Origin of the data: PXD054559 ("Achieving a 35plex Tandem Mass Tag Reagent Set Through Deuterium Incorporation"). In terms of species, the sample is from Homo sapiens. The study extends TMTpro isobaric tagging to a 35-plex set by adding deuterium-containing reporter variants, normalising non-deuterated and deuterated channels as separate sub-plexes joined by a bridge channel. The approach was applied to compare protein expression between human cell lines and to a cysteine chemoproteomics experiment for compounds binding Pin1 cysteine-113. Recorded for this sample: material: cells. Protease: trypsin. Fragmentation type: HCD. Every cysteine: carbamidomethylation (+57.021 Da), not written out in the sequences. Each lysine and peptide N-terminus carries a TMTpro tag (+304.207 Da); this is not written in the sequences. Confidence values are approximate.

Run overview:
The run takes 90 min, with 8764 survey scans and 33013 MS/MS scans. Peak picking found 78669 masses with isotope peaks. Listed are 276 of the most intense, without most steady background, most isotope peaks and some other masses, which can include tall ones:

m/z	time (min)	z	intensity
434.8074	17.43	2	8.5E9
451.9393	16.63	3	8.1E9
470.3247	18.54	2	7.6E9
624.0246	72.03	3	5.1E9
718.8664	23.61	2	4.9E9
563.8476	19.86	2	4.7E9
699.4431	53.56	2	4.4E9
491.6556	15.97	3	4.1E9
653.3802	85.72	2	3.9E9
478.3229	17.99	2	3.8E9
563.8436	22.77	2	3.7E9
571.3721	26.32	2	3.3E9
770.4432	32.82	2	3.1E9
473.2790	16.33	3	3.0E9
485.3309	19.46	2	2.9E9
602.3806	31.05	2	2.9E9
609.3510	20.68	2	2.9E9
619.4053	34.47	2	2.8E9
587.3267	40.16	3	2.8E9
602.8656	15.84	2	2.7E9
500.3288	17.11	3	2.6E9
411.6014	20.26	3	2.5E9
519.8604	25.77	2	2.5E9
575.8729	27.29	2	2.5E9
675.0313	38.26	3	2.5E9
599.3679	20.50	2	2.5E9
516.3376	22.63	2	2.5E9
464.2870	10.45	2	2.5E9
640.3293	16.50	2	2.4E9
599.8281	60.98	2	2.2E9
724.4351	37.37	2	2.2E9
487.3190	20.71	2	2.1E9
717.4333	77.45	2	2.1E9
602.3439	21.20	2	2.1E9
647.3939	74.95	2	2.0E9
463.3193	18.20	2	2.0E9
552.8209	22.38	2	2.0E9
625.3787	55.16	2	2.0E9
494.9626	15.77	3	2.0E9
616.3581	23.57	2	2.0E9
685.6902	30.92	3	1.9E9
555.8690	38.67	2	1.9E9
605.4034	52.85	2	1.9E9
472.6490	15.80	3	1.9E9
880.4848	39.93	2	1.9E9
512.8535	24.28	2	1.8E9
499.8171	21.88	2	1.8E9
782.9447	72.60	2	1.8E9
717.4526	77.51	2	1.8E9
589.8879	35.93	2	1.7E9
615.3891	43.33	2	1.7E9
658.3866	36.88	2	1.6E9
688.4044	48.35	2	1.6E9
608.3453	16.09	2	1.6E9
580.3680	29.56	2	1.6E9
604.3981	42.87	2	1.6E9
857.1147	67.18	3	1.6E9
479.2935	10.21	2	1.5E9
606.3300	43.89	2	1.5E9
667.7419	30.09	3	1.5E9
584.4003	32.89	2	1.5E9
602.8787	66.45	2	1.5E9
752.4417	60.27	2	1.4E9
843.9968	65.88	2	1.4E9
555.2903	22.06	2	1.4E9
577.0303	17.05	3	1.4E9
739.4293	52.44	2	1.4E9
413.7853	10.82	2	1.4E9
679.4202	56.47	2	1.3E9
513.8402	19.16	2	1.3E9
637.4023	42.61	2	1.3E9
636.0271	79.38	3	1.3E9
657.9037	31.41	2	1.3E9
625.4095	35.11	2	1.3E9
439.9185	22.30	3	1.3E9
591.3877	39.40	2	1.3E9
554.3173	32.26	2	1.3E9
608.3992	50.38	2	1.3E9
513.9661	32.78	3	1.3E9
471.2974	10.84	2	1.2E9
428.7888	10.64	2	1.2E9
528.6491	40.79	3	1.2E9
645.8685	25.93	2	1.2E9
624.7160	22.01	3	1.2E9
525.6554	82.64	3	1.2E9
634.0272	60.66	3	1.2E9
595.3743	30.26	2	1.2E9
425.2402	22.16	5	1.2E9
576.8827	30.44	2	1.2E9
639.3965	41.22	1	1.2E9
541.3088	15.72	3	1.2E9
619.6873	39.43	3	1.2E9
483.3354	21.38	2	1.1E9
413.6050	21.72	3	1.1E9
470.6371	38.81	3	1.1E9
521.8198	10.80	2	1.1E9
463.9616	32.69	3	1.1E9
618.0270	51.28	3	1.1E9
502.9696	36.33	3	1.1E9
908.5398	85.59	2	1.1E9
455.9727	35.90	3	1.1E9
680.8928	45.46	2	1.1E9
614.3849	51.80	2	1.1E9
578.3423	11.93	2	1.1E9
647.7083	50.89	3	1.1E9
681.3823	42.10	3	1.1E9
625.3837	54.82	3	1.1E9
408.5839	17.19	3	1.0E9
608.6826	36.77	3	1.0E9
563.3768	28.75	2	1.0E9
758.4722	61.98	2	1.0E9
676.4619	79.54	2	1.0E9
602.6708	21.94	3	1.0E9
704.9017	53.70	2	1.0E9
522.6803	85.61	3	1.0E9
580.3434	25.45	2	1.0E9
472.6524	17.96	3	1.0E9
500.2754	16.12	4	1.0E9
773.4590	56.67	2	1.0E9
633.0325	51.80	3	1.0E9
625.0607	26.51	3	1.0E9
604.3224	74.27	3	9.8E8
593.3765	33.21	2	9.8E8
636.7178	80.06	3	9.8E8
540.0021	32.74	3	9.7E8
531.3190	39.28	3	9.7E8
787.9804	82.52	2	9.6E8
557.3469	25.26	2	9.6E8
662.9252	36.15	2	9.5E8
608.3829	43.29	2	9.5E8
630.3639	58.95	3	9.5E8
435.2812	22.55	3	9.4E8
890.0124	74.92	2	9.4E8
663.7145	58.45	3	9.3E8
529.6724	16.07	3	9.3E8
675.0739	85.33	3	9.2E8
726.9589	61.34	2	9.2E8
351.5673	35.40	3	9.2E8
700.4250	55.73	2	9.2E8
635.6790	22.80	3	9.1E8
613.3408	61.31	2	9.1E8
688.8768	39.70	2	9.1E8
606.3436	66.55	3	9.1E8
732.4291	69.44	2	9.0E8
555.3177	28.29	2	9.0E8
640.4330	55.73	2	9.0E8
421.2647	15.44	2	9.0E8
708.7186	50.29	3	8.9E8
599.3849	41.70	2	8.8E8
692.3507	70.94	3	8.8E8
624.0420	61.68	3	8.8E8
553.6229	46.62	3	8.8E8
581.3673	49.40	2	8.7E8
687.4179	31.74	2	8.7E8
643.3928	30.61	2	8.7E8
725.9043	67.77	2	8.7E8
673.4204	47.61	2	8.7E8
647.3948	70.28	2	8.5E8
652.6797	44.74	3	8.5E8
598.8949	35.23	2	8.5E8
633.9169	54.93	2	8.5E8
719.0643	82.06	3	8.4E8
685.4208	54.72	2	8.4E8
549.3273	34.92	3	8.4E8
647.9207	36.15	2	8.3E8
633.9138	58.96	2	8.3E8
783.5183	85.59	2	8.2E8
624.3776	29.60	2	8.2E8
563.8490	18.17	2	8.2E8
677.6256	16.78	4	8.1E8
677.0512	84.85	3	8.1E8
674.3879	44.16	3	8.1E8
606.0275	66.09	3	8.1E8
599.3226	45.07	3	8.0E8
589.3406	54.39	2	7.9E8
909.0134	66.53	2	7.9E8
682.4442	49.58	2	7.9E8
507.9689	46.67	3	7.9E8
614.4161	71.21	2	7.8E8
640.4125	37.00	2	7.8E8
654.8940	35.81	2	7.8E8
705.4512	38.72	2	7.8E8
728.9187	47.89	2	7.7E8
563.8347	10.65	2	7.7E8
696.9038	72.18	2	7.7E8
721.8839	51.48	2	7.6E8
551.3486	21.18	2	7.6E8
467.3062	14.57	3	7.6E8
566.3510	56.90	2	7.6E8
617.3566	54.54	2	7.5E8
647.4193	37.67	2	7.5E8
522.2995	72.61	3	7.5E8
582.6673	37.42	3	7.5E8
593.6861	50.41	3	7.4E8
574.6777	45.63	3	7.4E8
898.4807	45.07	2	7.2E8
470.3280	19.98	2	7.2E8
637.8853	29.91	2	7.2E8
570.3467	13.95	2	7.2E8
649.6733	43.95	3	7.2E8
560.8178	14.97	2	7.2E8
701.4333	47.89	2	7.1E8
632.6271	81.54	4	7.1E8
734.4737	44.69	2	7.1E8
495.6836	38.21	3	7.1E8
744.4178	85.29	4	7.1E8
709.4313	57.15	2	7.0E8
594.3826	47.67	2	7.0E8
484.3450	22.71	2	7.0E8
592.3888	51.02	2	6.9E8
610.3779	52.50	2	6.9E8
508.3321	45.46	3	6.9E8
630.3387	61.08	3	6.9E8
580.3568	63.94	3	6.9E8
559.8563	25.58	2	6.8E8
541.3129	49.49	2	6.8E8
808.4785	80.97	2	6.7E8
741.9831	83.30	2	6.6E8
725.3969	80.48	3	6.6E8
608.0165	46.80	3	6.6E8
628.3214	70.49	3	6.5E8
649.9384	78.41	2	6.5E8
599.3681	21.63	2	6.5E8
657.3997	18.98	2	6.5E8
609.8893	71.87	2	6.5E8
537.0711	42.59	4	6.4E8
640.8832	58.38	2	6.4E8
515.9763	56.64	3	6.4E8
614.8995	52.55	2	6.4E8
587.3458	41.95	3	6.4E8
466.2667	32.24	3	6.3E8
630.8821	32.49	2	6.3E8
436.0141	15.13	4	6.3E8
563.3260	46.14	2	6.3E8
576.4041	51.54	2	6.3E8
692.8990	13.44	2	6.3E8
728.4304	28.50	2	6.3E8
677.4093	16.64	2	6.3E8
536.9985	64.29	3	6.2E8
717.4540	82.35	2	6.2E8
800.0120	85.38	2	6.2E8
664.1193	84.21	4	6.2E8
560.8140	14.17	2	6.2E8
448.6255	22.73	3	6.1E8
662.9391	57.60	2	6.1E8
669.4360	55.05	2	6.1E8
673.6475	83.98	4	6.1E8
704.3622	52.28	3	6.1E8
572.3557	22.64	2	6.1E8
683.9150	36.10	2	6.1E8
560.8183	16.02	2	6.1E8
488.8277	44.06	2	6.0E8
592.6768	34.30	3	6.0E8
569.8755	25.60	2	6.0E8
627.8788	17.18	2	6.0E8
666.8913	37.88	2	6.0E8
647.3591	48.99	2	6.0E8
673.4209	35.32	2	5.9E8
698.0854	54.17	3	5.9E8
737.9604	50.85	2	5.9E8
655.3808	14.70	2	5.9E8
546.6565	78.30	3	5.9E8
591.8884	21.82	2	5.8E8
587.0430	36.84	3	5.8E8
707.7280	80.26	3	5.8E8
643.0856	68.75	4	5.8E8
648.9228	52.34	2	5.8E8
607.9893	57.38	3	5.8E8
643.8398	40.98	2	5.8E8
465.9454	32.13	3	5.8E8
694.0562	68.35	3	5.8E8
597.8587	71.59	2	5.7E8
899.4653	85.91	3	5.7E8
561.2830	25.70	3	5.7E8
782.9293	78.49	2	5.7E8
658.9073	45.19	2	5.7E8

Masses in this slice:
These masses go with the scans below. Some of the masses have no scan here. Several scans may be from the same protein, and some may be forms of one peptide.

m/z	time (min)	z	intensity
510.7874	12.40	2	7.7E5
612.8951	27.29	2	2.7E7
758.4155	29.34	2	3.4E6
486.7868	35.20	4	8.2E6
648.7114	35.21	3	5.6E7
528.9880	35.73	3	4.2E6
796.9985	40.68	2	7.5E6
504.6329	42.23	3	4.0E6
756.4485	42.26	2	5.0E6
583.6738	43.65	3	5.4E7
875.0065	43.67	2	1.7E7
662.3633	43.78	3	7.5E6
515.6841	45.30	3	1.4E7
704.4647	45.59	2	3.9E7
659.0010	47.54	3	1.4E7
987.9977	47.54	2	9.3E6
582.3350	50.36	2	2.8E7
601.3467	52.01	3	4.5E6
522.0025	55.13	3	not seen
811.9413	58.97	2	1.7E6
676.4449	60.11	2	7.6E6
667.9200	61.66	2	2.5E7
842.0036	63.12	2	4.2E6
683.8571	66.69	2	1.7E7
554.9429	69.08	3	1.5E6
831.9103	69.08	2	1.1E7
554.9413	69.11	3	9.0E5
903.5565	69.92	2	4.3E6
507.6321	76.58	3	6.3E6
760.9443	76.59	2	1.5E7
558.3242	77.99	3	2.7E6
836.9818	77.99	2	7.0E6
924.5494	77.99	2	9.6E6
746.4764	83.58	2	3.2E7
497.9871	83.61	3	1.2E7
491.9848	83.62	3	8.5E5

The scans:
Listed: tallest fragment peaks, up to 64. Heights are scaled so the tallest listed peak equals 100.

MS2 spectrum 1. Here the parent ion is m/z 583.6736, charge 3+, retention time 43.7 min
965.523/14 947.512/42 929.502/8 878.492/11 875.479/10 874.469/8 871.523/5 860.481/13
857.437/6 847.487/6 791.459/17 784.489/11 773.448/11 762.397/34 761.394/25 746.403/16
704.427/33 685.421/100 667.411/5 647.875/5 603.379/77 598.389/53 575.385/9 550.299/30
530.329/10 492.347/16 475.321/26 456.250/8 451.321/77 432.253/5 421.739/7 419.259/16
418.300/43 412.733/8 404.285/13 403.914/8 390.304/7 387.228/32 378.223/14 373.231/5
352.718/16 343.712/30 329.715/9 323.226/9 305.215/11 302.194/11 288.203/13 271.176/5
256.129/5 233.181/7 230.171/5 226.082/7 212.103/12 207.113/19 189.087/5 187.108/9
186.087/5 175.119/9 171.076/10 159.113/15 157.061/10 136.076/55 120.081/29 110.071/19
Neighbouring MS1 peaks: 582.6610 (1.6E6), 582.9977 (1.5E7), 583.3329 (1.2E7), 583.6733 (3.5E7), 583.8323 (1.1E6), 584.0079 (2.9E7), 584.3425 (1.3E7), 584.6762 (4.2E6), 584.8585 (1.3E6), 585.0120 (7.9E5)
What it could be:
* IGQTSSSVSFK | very high
Protein: Integrin alpha-2 (ITGA2, P17301)
Matched peaks: [(120.081, "Imm-F"), (159.113, "int SV-28"), (171.076, "int TS-18"), (186.087, "int GQ"), (187.108, "int SV"), (189.087, "int TS"), (305.215, "tag ion"), (390.304, "a1"), (418.300, "b1"), (451.321, "y1"), (475.321, "b2"), (575.385, "a3"), (598.389, "y2"), (603.379, "b3"), (667.411, "y3-18"), (685.421, "y3"), (704.427, "b4"), (773.448, "b5-18"), (784.489, "y4"), (791.459, "b5"), (860.481, "b6-18"), (871.523, "y5"), (878.492, "b6"), (947.512, "b7-18"), (965.523, "b7")]

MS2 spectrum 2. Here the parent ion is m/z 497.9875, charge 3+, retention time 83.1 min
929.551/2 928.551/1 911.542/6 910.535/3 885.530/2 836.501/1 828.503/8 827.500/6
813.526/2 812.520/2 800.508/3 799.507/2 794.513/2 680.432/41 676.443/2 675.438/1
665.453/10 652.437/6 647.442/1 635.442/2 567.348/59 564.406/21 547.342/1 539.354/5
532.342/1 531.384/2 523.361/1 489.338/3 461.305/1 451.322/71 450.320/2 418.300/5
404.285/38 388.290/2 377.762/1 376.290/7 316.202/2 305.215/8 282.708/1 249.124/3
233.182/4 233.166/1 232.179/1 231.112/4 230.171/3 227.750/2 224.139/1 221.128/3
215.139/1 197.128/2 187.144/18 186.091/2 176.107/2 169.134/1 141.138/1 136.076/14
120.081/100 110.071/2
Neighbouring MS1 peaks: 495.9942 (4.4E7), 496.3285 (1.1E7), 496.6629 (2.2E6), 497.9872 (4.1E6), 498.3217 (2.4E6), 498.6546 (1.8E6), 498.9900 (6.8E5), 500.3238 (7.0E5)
What it could be:
* VYLFTIK | very high
Protein: Integrin alpha-2 (ITGA2, P17301)
Matched peaks: [(120.081, "Imm-F"), (136.076, "Imm-Y"), (187.144, "int TI-28"), (197.128, "int TI-18"), (215.139, "int TI"), (221.128, "int FT-28"), (231.112, "int FT-18"), (249.124, "int FT"), (282.708, "y2^2"), (305.215, "tag ion"), (376.290, "a1"), (404.285, "b1"), (451.322, "y1"), (539.354, "a2"), (564.406, "y2"), (567.348, "b2"), (647.442, "y3-18"), (652.437, "a3"), (665.453, "y3"), (680.432, "b3"), (794.513, "y4-18"), (799.507, "a4"), (812.520, "y4"), (827.500, "b4"), (910.535, "b5-18"), (928.551, "b5")]

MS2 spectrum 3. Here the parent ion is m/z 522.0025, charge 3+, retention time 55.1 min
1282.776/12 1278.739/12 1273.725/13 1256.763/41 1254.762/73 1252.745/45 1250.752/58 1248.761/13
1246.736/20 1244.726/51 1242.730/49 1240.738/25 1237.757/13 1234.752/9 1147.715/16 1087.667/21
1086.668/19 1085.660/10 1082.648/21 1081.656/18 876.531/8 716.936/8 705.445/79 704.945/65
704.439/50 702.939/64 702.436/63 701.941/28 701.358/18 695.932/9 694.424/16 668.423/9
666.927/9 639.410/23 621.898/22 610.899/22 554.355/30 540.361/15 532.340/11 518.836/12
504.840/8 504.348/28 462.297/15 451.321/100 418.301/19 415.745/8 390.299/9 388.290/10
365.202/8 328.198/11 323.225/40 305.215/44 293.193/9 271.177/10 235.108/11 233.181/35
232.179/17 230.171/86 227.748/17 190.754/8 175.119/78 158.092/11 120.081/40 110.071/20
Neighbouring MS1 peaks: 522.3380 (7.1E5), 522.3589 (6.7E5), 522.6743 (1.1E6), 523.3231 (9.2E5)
What it could be: no peptide assigned

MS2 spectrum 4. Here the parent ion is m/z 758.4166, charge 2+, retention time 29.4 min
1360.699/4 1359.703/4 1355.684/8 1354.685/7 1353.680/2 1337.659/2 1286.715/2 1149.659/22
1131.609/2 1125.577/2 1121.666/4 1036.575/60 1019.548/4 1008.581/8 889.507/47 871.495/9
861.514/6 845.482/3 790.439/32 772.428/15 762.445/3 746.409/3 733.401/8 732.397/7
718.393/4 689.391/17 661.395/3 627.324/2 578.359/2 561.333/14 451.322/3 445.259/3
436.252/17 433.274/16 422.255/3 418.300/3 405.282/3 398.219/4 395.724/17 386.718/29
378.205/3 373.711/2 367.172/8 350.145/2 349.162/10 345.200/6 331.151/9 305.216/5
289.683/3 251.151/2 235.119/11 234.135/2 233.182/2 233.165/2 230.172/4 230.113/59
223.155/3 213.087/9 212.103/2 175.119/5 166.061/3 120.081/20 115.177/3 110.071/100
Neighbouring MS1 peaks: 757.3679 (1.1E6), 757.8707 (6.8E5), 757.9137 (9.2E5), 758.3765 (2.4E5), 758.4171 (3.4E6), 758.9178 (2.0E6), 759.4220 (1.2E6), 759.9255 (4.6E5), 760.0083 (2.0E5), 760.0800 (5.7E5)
What it could be:
* QQQTVFIHPN | very high
Protein: Pre-mRNA-splicing factor ATP-dependent RNA helicase DHX16 (DHX16, O60231)
Matched peaks: [(110.071, "Imm-H"), (120.081, "Imm-F"), (212.103, "y2-18"), (213.087, "y2-17"), (223.155, "int IH-28"), (230.113, "y2"), (235.119, "int HP"), (251.151, "int IH"), (305.216, "tag ion"), (349.162, "y3-18"), (350.145, "y3-17"), (367.172, "y3"), (398.219, "int FIH"), (405.282, "a1"), (433.274, "b1"), (561.333, "b2"), (627.324, "y5"), (661.395, "a3"), (689.391, "b3"), (762.445, "a4"), (772.428, "b4-18"), (790.439, "b4"), (861.514, "a5"), (871.495, "b5-18"), (889.507, "b5"), (1008.581, "a6"), (1019.548, "b6-17"), (1036.575, "b6"), (1121.666, "a7"), (1149.659, "b7"), (1286.715, "b8")]

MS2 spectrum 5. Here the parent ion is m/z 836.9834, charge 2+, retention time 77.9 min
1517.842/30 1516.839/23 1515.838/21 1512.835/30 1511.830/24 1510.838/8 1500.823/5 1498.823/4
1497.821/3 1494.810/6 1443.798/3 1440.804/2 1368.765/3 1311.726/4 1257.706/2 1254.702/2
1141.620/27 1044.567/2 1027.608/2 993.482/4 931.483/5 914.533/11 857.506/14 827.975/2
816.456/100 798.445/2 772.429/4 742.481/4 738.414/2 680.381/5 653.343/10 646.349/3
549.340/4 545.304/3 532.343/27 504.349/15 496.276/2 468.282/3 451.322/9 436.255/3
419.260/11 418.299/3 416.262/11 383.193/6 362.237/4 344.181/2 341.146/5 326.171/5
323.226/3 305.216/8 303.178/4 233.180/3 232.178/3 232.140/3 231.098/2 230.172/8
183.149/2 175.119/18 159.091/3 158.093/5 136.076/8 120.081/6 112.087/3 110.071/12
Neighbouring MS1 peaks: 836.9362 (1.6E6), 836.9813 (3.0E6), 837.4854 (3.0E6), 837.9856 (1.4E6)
What it could be:
* GGLPLDGITELAGR | very high
Protein: DNA repair protein XRCC3 (XRCC3, O43542)
Matched peaks: [(112.087, "Imm-R-17"), (158.093, "y1-17"), (175.119, "y1"), (231.098, "int TE"), (232.140, "y2"), (303.178, "y3"), (305.216, "tag ion"), (326.171, "int PLD"), (344.181, "int ITE"), (362.237, "b1"), (383.193, "int PLDG"), (416.262, "y4"), (419.260, "b2"), (496.276, "int PLDGI"), (504.349, "a3"), (532.343, "b3"), (545.304, "y5"), (646.349, "y6"), (742.481, "b5"), (798.445, "y8-18"), (816.456, "y8"), (827.975, "parent-18^2"), (857.506, "b6"), (914.533, "b7"), (931.483, "y9"), (1027.608, "b8"), (1044.567, "y10"), (1141.620, "y11"), (1254.702, "y12"), (1257.706, "b10"), (1311.726, "y13")]

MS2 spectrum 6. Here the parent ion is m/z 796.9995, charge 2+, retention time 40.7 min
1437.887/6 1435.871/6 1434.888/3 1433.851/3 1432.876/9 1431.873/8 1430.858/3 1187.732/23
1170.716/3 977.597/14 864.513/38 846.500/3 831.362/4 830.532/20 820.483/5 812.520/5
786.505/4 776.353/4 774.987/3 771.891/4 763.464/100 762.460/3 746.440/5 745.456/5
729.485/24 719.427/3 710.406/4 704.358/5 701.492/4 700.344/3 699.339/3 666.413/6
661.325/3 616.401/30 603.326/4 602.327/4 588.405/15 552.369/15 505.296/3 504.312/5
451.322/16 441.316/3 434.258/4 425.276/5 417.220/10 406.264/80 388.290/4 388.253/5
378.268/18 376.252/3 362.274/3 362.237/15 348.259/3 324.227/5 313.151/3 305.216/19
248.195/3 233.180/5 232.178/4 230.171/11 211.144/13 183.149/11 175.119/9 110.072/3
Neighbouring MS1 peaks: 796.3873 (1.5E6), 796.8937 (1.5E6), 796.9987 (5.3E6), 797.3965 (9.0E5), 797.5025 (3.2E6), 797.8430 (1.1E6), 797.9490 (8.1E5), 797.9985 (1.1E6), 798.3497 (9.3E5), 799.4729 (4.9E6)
What it could be:
* TPIITPNTK | very high
Protein: Anillin (ANLN, Q9NQW6)
Matched peaks: [(183.149, "int PI-28"), (211.144, "int PI"), (305.216, "tag ion"), (313.151, "int TPN"), (324.227, "int PII"), (378.268, "a1"), (406.264, "b1"), (425.276, "int PIIT"), (451.322, "y1"), (552.369, "y2"), (588.405, "a3"), (616.401, "b3"), (666.413, "y3"), (701.492, "a4"), (729.485, "b4"), (745.456, "y4-18"), (746.440, "y4-17"), (763.464, "y4"), (812.520, "b5-18"), (830.532, "b5"), (846.500, "y5-18"), (864.513, "y5"), (977.597, "y6"), (1170.716, "y8-17"), (1187.732, "y8")]

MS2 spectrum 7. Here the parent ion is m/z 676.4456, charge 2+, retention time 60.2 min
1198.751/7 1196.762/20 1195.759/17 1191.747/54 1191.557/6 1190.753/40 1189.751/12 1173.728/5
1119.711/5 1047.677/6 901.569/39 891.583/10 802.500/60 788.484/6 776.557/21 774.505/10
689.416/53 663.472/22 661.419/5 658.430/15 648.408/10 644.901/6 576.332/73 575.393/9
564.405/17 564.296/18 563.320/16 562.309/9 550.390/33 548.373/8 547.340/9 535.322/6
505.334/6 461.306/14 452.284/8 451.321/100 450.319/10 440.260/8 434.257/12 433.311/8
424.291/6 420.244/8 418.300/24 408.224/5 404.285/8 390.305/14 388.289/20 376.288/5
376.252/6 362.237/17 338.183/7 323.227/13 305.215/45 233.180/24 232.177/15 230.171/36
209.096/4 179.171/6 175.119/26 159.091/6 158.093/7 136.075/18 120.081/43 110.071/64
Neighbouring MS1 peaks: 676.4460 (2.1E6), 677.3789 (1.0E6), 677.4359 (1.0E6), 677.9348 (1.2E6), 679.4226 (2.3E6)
What it could be:
* GVDLLVK | very high
Protein: Inhibitor of Bruton tyrosine kinase (IBTK, Q9P2D0)
Matched peaks: [(305.215, "tag ion"), (362.237, "b1"), (433.311, "a2"), (451.321, "y1"), (461.306, "b2"), (550.390, "y2"), (576.332, "b3"), (661.419, "a4"), (663.472, "y3"), (689.416, "b4"), (774.505, "a5"), (776.557, "y4"), (802.500, "b5"), (891.583, "y5"), (901.569, "b6")]

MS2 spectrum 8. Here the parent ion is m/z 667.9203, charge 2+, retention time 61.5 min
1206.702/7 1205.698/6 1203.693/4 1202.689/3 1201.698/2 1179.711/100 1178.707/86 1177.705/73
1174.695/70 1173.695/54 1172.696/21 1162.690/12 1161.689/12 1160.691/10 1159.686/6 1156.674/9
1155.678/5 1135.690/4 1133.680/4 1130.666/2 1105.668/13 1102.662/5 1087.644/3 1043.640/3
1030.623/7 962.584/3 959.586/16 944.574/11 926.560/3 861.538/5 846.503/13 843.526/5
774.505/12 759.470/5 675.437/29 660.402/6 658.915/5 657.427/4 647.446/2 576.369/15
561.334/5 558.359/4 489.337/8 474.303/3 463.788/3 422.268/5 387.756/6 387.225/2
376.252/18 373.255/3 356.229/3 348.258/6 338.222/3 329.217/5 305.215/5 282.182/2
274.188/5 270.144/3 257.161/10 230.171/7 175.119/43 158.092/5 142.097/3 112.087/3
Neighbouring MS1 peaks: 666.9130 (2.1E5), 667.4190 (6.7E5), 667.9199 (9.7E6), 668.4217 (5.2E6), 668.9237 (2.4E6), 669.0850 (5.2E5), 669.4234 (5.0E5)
What it could be:
* ALSVVSTVVR | very high
Protein: E3 ubiquitin-protein ligase MYCBP2 (MYCBP2, O75592)
Matched peaks: [(112.087, "Imm-R-17"), (158.092, "y1-17"), (175.119, "y1"), (257.161, "y2-17"), (274.188, "y2"), (305.215, "tag ion"), (348.258, "a1"), (356.229, "y3-17"), (373.255, "y3"), (376.252, "b1"), (387.225, "int VVST"), (474.303, "y4"), (489.337, "b2"), (558.359, "b3-18"), (561.334, "y5"), (576.369, "b3"), (657.427, "b4-18"), (658.915, "parent-18^2"), (660.402, "y6"), (675.437, "b4"), (759.470, "y7"), (774.505, "b5"), (843.526, "b6-18"), (846.503, "y8"), (861.538, "b6"), (944.574, "b7-18"), (959.586, "y9"), (962.584, "b7"), (1043.640, "b8-18")]

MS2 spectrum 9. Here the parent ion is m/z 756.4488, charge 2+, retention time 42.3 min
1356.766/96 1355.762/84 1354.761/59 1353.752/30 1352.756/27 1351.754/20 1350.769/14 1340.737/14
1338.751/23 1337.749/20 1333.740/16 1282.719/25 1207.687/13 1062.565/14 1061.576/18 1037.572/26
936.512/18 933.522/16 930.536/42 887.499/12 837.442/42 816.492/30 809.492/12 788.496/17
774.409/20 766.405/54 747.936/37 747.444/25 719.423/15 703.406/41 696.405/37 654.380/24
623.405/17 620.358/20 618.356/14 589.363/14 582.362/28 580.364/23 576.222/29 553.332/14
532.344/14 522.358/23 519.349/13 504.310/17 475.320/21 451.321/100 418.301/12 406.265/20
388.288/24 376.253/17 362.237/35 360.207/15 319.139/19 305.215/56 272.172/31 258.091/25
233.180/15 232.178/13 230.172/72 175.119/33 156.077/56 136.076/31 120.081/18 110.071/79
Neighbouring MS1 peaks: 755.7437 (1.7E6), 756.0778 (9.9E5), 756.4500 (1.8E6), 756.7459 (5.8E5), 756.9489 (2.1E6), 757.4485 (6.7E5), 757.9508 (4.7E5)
What it could be:
* GLGGNLNMK | very high
Protein: Cytoplasmic dynein 2 heavy chain 1 (DYNC2H1, Q8NCM8)
Matched peaks: [(305.215, "tag ion"), (362.237, "b1"), (451.321, "y1"), (475.320, "b2"), (532.344, "b3"), (582.362, "y2"), (589.363, "b4"), (696.405, "y3"), (703.406, "b5"), (747.444, "parent-18^2"), (747.936, "parent-17^2"), (788.496, "a6"), (809.492, "y4"), (816.492, "b6"), (930.536, "b7"), (1037.572, "y7"), (1061.576, "b8")]

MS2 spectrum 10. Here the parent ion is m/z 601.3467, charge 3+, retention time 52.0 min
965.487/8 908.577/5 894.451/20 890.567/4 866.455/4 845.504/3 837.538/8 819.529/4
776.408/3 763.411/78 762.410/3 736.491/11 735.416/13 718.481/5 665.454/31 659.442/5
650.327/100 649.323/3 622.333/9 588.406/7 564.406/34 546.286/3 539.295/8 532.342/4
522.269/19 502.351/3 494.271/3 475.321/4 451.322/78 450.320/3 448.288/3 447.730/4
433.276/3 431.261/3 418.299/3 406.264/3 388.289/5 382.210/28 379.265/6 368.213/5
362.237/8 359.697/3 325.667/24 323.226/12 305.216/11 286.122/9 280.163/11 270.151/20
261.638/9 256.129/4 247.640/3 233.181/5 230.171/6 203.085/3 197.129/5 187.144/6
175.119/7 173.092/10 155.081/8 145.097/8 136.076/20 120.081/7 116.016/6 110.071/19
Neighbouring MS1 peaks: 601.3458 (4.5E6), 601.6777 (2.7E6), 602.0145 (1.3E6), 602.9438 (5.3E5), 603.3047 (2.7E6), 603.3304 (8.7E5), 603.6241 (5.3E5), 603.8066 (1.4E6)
What it could be:
* GCQLMATATLK | very high
Protein: Serine/threonine-protein kinase MRCK beta (CDC42BPB, Q9Y5S2)
Matched peaks: [(145.097, "int AT-28"), (155.081, "int AT-18"), (173.092, "int AT"), (203.085, "int MA"), (305.216, "tag ion"), (362.237, "b1"), (451.322, "y1"), (494.271, "a2"), (522.269, "b2"), (564.406, "y2"), (622.333, "a3"), (650.327, "b3"), (665.454, "y3"), (718.481, "y4-18"), (735.416, "a4"), (736.491, "y4"), (763.411, "b4"), (819.529, "y5-18"), (837.538, "y5"), (866.455, "a5"), (890.567, "y6-18"), (894.451, "b5"), (908.577, "y6"), (965.487, "b6")]

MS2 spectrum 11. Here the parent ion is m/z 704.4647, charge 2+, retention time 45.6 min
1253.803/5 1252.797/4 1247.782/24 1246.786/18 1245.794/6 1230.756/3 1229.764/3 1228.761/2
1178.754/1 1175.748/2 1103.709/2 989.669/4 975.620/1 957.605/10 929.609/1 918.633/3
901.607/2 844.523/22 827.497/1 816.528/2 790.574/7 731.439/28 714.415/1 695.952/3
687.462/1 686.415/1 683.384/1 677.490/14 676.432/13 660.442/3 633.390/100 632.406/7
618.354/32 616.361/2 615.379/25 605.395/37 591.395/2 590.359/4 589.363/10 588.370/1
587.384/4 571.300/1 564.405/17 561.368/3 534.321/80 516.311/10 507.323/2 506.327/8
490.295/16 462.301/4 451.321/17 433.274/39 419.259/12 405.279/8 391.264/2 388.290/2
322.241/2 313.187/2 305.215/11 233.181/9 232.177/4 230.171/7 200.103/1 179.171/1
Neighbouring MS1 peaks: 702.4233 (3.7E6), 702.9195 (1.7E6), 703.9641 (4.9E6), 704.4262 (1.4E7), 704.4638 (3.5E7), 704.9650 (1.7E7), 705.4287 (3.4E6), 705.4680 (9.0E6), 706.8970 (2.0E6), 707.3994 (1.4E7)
What it could be:
* NAQIILK | very high
Protein: Integrin alpha-2 (ITGA2, P17301)
Matched peaks: [(305.215, "tag ion"), (313.187, "int AQI"), (391.264, "a1"), (419.259, "b1"), (451.321, "y1"), (462.301, "a2"), (490.295, "b2"), (564.405, "y2"), (590.359, "a3"), (618.354, "b3"), (677.490, "y3"), (695.952, "parent-17^2"), (714.415, "b4-17"), (731.439, "b4"), (790.574, "y4"), (816.528, "a5"), (827.497, "b5-17"), (844.523, "b5"), (901.607, "y5-17"), (918.633, "y5"), (929.609, "a6"), (957.605, "b6"), (989.669, "y6")]

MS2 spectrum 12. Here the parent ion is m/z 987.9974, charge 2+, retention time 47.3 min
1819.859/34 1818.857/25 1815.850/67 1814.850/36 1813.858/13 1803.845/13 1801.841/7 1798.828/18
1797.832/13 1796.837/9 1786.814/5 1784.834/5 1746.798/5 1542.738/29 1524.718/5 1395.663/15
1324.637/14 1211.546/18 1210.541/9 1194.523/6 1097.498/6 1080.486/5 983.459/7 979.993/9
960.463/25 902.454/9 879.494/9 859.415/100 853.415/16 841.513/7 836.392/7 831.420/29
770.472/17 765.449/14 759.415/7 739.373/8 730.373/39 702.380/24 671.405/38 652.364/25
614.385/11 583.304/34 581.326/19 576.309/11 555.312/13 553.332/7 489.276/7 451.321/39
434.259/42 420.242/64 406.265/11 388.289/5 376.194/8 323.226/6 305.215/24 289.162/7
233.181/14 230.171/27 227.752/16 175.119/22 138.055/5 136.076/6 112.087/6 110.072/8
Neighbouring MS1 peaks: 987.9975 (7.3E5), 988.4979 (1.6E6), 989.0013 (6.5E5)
What it could be:
* EFALNNENYSLSNR | very high
Protein: Leucine zipper protein 1 (LUZP1, Q86V48)
Matched peaks: [(112.087, "Imm-R-17"), (136.076, "Imm-Y"), (175.119, "y1"), (289.162, "y2"), (305.215, "tag ion"), (376.194, "y3"), (406.265, "a1"), (434.259, "b1"), (489.276, "y4"), (553.332, "a2"), (576.309, "y5"), (581.326, "b2"), (652.364, "b3"), (739.373, "y6"), (765.449, "b4"), (836.392, "y7-17"), (853.415, "y7"), (879.494, "b5"), (1210.541, "y10"), (1524.718, "y13-17")]

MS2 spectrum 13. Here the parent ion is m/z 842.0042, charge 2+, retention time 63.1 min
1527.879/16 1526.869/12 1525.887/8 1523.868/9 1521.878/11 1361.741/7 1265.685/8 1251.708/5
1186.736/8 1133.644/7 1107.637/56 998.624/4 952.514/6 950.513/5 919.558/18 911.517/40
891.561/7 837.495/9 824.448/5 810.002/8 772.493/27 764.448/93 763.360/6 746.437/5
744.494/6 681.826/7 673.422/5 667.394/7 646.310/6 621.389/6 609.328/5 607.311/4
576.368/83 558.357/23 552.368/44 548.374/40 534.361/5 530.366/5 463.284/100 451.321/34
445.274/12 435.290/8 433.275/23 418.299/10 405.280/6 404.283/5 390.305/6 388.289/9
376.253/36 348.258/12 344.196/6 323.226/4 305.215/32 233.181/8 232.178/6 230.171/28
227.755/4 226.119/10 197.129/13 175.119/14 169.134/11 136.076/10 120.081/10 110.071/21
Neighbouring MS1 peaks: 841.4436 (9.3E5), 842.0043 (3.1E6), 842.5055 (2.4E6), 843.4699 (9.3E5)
What it could be:
* ASIPVFPDTK | very high
Protein: Histone-lysine N-methyltransferase 2D (KMT2D, O14686)
Matched peaks: [(120.081, "Imm-F"), (169.134, "int PV-28"), (197.129, "int PV"), (305.215, "tag ion"), (344.196, "int PVF"), (348.258, "a1"), (376.253, "b1"), (435.290, "a2"), (445.274, "b2-18"), (451.321, "y1"), (463.284, "b2"), (534.361, "y2-18"), (548.374, "a3"), (552.368, "y2"), (558.357, "b3-18"), (576.368, "b3"), (667.394, "y3"), (673.422, "b4"), (744.494, "a5"), (746.437, "y4-18"), (764.448, "y4"), (772.493, "b5"), (891.561, "a6"), (911.517, "y5"), (919.558, "b6"), (1107.637, "y7")]

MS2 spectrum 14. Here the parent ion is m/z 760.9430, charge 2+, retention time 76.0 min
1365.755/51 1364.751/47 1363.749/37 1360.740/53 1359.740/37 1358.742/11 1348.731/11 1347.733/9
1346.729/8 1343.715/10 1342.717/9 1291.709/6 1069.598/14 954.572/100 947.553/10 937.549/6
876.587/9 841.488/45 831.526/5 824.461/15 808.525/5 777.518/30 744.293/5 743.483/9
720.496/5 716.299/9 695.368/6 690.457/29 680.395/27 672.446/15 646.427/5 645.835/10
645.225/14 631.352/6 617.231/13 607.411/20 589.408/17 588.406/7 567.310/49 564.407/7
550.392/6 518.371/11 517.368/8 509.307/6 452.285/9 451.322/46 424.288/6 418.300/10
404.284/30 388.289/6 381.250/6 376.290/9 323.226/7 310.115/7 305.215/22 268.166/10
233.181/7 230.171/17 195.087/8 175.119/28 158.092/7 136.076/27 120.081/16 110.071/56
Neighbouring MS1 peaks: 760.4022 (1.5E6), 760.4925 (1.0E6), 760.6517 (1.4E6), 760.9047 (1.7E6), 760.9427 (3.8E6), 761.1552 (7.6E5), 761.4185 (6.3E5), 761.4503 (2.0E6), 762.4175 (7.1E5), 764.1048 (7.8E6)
What it could be:
* FDIPLGLQGTR | very high
Protein: Pre-mRNA cleavage complex 2 protein Pcf11 (PCF11, O94913)
Matched peaks: [(120.081, "Imm-F"), (158.092, "y1-17"), (175.119, "y1"), (268.166, "int PLG"), (305.215, "tag ion"), (381.250, "int IPLG"), (424.288, "a1"), (452.285, "b1"), (509.307, "int PLGLQ"), (567.310, "b2"), (631.352, "y6"), (680.395, "b3"), (824.461, "y8-17"), (841.488, "y8"), (937.549, "y9-17"), (947.553, "b6"), (954.572, "y9"), (1069.598, "y10")]

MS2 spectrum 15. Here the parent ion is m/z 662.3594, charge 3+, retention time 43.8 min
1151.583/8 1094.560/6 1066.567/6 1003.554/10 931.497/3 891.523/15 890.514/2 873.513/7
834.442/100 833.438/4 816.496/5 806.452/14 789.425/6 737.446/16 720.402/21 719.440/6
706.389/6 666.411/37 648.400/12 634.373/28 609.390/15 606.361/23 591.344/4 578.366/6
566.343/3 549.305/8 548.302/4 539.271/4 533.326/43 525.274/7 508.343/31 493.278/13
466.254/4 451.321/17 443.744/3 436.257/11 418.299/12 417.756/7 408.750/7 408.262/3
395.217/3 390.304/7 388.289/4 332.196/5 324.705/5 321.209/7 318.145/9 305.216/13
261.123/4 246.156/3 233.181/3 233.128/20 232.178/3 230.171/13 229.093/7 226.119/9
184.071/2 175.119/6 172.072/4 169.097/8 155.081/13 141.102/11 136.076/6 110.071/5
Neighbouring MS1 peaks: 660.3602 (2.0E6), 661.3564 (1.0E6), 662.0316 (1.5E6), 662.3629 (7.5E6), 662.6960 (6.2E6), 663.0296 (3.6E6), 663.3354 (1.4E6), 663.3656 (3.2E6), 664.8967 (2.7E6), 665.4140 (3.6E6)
What it could be:
* MGLGGNPYGPAGTGK | high
Protein: Cytoplasmic dynein 2 heavy chain 1 (DYNC2H1, Q8NCM8)
Matched peaks: [(136.076, "Imm-Y"), (141.102, "int PA-28"), (155.081, "int GP"), (169.097, "int PA"), (172.072, "int GN"), (226.119, "int GPA"), (229.093, "int GGN"), (233.128, "int PY-28"), (261.123, "int PY"), (305.216, "tag ion"), (318.145, "int PYG"), (324.705, "y4-18^2"), (408.262, "a1"), (408.750, "y6-18^2"), (417.756, "y6^2"), (436.257, "b1"), (451.321, "y1"), (493.278, "b2"), (508.343, "y2"), (578.366, "a3"), (606.361, "b3"), (609.390, "y3"), (648.400, "y4-18"), (666.411, "y4"), (719.440, "y5-18"), (720.402, "b5"), (737.446, "y5"), (806.452, "a6"), (816.496, "y6-18"), (834.442, "b6"), (873.513, "y7-18"), (891.523, "y7"), (931.497, "b7"), (1066.567, "a8"), (1094.560, "b8"), (1151.583, "b9")]

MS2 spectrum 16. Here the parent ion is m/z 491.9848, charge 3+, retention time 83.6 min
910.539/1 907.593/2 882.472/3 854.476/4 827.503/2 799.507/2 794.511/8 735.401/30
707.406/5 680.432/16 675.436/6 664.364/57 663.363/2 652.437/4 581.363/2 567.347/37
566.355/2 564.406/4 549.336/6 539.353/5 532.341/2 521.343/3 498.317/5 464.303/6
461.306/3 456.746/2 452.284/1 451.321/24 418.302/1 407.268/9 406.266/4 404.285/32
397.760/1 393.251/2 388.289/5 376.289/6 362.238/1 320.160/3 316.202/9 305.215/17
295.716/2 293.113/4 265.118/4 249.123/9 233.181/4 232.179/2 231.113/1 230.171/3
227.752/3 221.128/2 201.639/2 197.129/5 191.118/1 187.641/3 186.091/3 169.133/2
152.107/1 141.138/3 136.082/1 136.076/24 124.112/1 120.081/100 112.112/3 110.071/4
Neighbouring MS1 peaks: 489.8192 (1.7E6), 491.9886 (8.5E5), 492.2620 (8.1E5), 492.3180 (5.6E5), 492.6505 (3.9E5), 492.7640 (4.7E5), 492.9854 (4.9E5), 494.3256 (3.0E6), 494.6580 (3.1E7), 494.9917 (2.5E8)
Relative to scan 2, this peptide measures about 18.01 Da lighter. Recurring here: that scan's b1, b2, b3, b4, y1 and y2. Moved by the same mass: that scan's b5 to 910.539, y4 to 794.511.
What it could be:
* VYLFT[-18.0106]IK | high
Protein: Integrin alpha-2 (ITGA2, P17301)
Matched peaks: [(120.081, "Imm-F"), (136.076, "Imm-Y"), (169.133, "int T[-18.0106]I-28"), (197.129, "int T[-18.0106]I"), (231.113, "int FT[-18.0106]"), (305.215, "tag ion"), (376.289, "a1"), (397.760, "y4^2"), (404.285, "b1"), (451.321, "y1"), (539.353, "a2"), (549.336, "b2-18"), (564.406, "y2"), (567.347, "b2"), (652.437, "a3"), (680.432, "b3"), (794.511, "y4"), (799.507, "a4"), (827.503, "b4"), (907.593, "y5"), (910.539, "b5")]

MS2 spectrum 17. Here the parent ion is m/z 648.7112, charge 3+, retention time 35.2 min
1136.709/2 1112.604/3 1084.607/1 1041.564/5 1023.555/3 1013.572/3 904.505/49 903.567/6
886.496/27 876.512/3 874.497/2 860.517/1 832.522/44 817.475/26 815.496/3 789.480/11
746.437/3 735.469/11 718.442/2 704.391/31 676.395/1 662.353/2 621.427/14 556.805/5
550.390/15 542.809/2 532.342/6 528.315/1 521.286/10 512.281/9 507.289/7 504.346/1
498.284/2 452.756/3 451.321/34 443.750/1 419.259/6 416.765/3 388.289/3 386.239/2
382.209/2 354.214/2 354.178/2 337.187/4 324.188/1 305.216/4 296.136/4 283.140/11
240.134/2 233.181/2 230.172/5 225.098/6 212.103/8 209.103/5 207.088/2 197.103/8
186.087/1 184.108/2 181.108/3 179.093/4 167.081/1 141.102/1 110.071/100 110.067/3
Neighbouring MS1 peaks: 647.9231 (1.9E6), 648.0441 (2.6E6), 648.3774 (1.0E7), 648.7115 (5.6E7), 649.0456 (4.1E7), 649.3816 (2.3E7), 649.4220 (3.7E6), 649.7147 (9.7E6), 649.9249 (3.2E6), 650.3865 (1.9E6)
What it could be:
* NLDGISHAPNAVK | very high
Protein: Gamma-glutamyl hydrolase (GGH, Q92820)
Matched peaks: [(110.071, "Imm-H"), (181.108, "int HA-28"), (184.108, "int PN-28"), (186.087, "int NA"), (197.103, "int SH-28"), (207.088, "int SH-18"), (209.103, "int HA"), (212.103, "int PN"), (225.098, "int SH"), (283.140, "int APN"), (296.136, "int SHA"), (305.216, "tag ion"), (354.178, "int APNA"), (382.209, "int PNAV"), (416.765, "y5^2"), (419.259, "b1"), (451.321, "y1"), (504.346, "a2"), (512.281, "b7-18^2"), (521.286, "b7^2"), (532.342, "b2"), (550.390, "y2"), (556.805, "b8^2"), (621.427, "y3"), (662.353, "b10^2"), (676.395, "a4"), (704.391, "b4"), (718.442, "y4-17"), (735.469, "y4"), (789.480, "a5"), (815.496, "y5-17"), (817.475, "b5"), (832.522, "y5"), (876.512, "a6"), (886.496, "b6-18"), (903.567, "y6"), (904.505, "b6"), (1013.572, "a7"), (1023.555, "b7-18"), (1041.564, "b7"), (1084.607, "a8"), (1112.604, "b8")]

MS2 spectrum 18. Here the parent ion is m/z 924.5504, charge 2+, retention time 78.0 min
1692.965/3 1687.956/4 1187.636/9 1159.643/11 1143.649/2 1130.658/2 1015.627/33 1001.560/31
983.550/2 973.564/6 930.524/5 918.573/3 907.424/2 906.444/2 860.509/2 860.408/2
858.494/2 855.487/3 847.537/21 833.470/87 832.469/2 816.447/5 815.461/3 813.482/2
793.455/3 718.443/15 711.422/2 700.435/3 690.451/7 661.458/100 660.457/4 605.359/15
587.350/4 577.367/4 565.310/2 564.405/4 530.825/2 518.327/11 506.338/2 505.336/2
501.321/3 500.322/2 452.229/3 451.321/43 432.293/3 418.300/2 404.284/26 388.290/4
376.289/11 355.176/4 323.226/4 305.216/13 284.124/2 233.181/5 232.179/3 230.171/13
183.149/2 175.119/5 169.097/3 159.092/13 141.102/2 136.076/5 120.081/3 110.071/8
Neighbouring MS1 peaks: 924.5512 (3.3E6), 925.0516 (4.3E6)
What it could be:
* VNSLDPAWPIK | very high
Protein: Pre-mRNA cleavage complex 2 protein Pcf11 (PCF11, O94913)
Matched peaks: [(141.102, "int PA-28"), (159.092, "Imm-W"), (169.097, "int PA"), (284.124, "int DPA"), (305.216, "tag ion"), (355.176, "int PAW"), (376.289, "a1"), (404.284, "b1"), (451.321, "y1"), (452.229, "int PAWP"), (518.327, "b2"), (564.405, "y2"), (565.310, "int PAWPI"), (577.367, "a3"), (587.350, "b3-18"), (605.359, "b3"), (661.458, "y3"), (690.451, "a4"), (700.435, "b4-18"), (718.443, "b4"), (815.461, "b5-18"), (816.447, "b5-17"), (833.470, "b5"), (847.537, "y4"), (918.573, "y5"), (930.524, "b6"), (973.564, "a7"), (983.550, "b7-18"), (1001.560, "b7"), (1015.627, "y6"), (1130.658, "y7"), (1159.643, "a8"), (1187.636, "b8")]

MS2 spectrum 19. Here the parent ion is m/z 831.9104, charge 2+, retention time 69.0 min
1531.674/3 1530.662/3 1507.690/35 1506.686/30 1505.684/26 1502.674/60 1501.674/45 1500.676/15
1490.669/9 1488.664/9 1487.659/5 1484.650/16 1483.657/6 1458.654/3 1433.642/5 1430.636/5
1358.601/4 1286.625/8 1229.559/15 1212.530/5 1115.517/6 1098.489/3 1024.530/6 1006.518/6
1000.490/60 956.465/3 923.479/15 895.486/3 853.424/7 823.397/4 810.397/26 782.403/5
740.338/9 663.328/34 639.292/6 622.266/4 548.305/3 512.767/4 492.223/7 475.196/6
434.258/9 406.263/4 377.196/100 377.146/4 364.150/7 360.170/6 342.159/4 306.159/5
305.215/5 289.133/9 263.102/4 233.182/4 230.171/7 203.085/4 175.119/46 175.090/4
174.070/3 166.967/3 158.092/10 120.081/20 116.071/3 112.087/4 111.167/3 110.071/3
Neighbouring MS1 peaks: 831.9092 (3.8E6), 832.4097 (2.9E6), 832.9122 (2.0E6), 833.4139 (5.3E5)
What it could be:
* ENDFLTFDAMR | very high
Protein: General transcription and DNA repair factor IIH helicase subunit XPD (ERCC2, P18074)
Matched peaks: [(112.087, "Imm-R-17"), (120.081, "Imm-F"), (158.092, "y1-17"), (175.090, "int AM-28"), (175.119, "y1"), (203.085, "int AM"), (263.102, "int DF"), (289.133, "y2-17"), (305.215, "tag ion"), (306.159, "y2"), (360.170, "y3-17"), (364.150, "int TFD"), (377.146, "int NDF"), (377.196, "y3"), (406.263, "a1"), (434.258, "b1"), (475.196, "y4-17"), (492.223, "y4"), (548.305, "b2"), (622.266, "y5-17"), (639.292, "y5"), (663.328, "b3"), (740.338, "y6"), (782.403, "a4"), (810.397, "b4"), (823.397, "parent-17^2"), (853.424, "y7"), (895.486, "a5"), (923.479, "b5"), (1000.490, "y8"), (1006.518, "b6-18"), (1024.530, "b6"), (1098.489, "y9-17"), (1115.517, "y9"), (1212.530, "y10-17"), (1229.559, "y10"), (1286.625, "b8")]

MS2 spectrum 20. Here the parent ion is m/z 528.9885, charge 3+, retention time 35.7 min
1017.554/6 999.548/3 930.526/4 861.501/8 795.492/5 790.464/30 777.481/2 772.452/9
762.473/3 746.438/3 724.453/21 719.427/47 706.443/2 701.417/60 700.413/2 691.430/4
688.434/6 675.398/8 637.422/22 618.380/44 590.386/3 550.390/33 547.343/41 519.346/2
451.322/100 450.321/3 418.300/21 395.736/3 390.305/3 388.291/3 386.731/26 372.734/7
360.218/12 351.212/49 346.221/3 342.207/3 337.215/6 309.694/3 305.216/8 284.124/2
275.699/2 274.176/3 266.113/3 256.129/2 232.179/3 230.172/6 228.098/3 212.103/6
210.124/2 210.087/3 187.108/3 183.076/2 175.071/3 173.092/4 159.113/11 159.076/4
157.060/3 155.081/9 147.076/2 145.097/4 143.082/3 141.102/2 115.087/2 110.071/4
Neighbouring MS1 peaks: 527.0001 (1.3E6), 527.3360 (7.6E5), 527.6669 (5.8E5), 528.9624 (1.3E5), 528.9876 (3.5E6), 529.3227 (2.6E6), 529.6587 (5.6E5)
What it could be:
* LEATAASSVK | very high
Protein: Anillin (ANLN, Q9NQW6)
Matched peaks: [(115.087, "int AA-28"), (143.082, "int AA"), (145.097, "int AT-28"), (147.076, "int SS-28"), (155.081, "int AT-18"), (157.060, "int SS-18"), (159.076, "int AS"), (159.113, "int SV-28"), (173.092, "int AT"), (175.071, "int SS"), (187.108, "int SV"), (275.699, "y2^2"), (305.216, "tag ion"), (390.305, "a1"), (418.300, "b1"), (451.322, "y1"), (519.346, "a2"), (547.343, "b2"), (550.390, "y2"), (590.386, "a3"), (618.380, "b3"), (637.422, "y3"), (691.430, "a4"), (701.417, "b4-18"), (706.443, "y4-18"), (719.427, "b4"), (724.453, "y4"), (762.473, "a5"), (772.452, "b5-18"), (777.481, "y5-18"), (790.464, "b5"), (795.492, "y5"), (861.501, "b6"), (930.526, "b7-18"), (1017.554, "b8-18")]

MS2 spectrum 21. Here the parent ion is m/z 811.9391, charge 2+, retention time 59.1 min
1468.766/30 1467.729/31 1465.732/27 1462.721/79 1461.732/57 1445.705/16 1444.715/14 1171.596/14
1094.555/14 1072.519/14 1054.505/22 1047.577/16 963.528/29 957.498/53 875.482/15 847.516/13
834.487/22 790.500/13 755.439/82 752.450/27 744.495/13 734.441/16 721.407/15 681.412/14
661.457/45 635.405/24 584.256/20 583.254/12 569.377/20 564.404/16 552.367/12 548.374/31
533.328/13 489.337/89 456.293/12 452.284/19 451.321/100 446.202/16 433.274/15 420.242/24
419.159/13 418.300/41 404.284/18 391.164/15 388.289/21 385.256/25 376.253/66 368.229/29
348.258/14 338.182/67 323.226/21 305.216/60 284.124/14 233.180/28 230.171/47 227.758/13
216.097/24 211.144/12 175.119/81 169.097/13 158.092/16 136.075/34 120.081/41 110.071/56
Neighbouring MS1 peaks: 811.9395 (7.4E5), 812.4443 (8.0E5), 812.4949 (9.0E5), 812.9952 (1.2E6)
What it could be:
* FVDSDGELAPLR | very high
Protein: Cartilage intermediate layer protein 2 (CILP2, Q8IUL8)
Matched peaks: [(120.081, "Imm-F"), (158.092, "y1-17"), (175.119, "y1"), (305.216, "tag ion"), (368.229, "y3-17"), (385.256, "y3"), (452.284, "b1"), (456.293, "y4"), (569.377, "y5"), (755.439, "y7"), (957.498, "y9"), (1054.505, "b7"), (1072.519, "y10"), (1171.596, "y11")]

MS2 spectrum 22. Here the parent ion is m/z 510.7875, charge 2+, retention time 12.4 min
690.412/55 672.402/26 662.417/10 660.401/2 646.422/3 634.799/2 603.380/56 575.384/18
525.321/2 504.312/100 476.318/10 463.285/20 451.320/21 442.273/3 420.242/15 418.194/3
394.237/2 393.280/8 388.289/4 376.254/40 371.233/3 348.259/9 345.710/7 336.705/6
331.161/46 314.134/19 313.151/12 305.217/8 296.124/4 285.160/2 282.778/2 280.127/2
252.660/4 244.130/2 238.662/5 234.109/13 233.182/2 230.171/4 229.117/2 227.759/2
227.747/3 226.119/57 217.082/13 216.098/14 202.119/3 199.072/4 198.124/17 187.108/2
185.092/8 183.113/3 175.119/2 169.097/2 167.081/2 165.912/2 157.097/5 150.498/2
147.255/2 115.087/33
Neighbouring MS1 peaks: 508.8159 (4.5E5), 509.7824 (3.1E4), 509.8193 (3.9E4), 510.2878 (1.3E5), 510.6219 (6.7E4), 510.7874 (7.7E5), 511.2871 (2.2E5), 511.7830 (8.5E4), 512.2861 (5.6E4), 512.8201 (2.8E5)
What it could be:
* AQVSPQS | high
Protein: Serine/arginine repetitive matrix protein 1 (SRRM1, Q8IYB3)
Matched peaks: [(157.097, "int SP-28"), (167.081, "int SP-18"), (169.097, "int VS-18"), (185.092, "int SP"), (187.108, "int VS"), (198.124, "int PQ-28"), (216.098, "y2-18"), (217.082, "y2-17"), (226.119, "int PQ"), (234.109, "y2"), (305.217, "tag ion"), (313.151, "y3-18"), (314.134, "y3-17"), (331.161, "y3"), (348.259, "a1"), (376.254, "b1"), (418.194, "y4"), (476.318, "a2"), (504.312, "b2"), (575.384, "a3"), (603.380, "b3"), (662.417, "a4"), (672.402, "b4-18"), (690.412, "b4")]

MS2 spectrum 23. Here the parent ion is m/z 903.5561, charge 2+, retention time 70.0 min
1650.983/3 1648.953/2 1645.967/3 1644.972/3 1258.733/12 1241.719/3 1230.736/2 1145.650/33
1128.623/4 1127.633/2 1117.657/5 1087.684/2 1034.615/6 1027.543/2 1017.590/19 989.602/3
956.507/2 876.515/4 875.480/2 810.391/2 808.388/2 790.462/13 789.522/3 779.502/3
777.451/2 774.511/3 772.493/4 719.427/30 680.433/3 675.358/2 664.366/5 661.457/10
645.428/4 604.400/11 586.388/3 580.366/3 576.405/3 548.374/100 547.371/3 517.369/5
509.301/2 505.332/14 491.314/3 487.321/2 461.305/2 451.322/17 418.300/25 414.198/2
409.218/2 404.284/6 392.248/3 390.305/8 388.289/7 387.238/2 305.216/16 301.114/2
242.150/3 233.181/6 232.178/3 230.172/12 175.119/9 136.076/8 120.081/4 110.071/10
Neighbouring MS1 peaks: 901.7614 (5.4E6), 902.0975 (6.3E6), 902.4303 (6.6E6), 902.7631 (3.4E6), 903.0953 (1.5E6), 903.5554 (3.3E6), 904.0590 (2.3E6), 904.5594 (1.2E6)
What it could be:
* LSVDANLQIPK | very high
Protein: Pre-mRNA cleavage complex 2 protein Pcf11 (PCF11, O94913)
Matched peaks: [(242.150, "int LQ"), (301.114, "int DAN"), (305.216, "tag ion"), (390.305, "a1"), (414.198, "int DANL"), (418.300, "b1"), (451.322, "y1"), (487.321, "b2-18"), (505.332, "b2"), (548.374, "y2"), (576.405, "a3"), (586.388, "b3-18"), (604.400, "b3"), (661.457, "y3"), (719.427, "b4"), (772.493, "y4-17"), (789.522, "y4"), (790.462, "b5"), (989.602, "a7"), (1017.590, "b7"), (1087.684, "y7"), (1117.657, "a8"), (1127.633, "b8-18"), (1128.623, "b8-17"), (1145.650, "b8"), (1230.736, "a9"), (1241.719, "b9-17"), (1258.733, "b9")]

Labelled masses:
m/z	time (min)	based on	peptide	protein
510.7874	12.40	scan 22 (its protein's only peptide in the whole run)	AQVSPQS	SRRM1 (rests on one peptide)
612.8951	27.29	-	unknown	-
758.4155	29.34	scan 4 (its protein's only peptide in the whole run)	QQQTVFIHPN	DHX16 (rests on one peptide)
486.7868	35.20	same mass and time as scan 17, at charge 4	NLDGISHAPNAVK	GGH
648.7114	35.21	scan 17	NLDGISHAPNAVK	GGH
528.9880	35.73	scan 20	LEATAASSVK	ANLN
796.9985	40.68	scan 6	TPIITPNTK	ANLN
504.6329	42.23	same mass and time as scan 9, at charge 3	GLGGNLNMK	DYNC2H1
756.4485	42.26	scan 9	GLGGNLNMK	DYNC2H1
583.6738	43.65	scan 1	IGQTSSSVSFK	ITGA2
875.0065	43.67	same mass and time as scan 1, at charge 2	IGQTSSSVSFK	ITGA2
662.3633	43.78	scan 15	MGLGGNPYGPAGTGK	DYNC2H1
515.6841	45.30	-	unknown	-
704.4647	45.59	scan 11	NAQIILK	ITGA2
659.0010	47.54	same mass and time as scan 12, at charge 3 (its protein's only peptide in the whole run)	EFALNNENYSLSNR	LUZP1 (rests on one peptide)
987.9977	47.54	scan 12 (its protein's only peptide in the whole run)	EFALNNENYSLSNR	LUZP1 (rests on one peptide)
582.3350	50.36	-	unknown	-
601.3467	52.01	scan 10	GCQLMATATLK	CDC42BPB
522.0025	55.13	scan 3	unknown	-
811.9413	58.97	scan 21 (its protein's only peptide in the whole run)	FVDSDGELAPLR	CILP2 (rests on one peptide)
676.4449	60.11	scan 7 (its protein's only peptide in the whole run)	GVDLLVK	IBTK (rests on one peptide)
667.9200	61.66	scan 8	ALSVVSTVVR	MYCBP2
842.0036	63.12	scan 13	ASIPVFPDTK	KMT2D
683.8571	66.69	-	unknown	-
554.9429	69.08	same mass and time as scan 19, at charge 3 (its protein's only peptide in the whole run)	ENDFLTFDAMR	ERCC2 (rests on one peptide)
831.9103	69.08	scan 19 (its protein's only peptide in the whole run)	ENDFLTFDAMR	ERCC2 (rests on one peptide)
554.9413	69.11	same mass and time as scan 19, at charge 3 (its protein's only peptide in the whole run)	ENDFLTFDAMR	ERCC2 (rests on one peptide)
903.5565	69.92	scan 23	LSVDANLQIPK	PCF11
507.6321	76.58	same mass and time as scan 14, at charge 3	FDIPLGLQGTR	PCF11
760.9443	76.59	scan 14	FDIPLGLQGTR	PCF11
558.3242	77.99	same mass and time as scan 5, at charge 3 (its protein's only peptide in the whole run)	GGLPLDGITELAGR	XRCC3 (rests on one peptide)
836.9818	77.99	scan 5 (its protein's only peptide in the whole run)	GGLPLDGITELAGR	XRCC3 (rests on one peptide)
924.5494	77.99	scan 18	VNSLDPAWPIK	PCF11
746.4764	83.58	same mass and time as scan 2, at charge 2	VYLFTIK	ITGA2
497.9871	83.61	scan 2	VYLFTIK	ITGA2
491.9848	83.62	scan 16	VYLFT[-18.0106]IK	ITGA2

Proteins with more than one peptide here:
- Scans 1, 2, 11 and 16: 3 peptides of Integrin alpha-2 (ITGA2, P17301). These scans cover residues 527-533, 672-678 and 1028-1038 of its 1181 residues.
- Scans 6 and 20: 2 peptides of Anillin (ANLN, Q9NQW6). These scans cover residues 134-143 and 397-405 of its 1124 residues.
- Scans 9 and 15: 2 peptides of Cytoplasmic dynein 2 heavy chain 1 (DYNC2H1, Q8NCM8). These scans cover residues 1681-1695 and 2195-2203 of its 4307 residues.
- Scans 14, 18 and 23: 3 peptides of Pre-mRNA cleavage complex 2 protein Pcf11 (PCF11, O94913). These scans cover residues 138-148, 644-654 and 1105-1115 of its 1555 residues.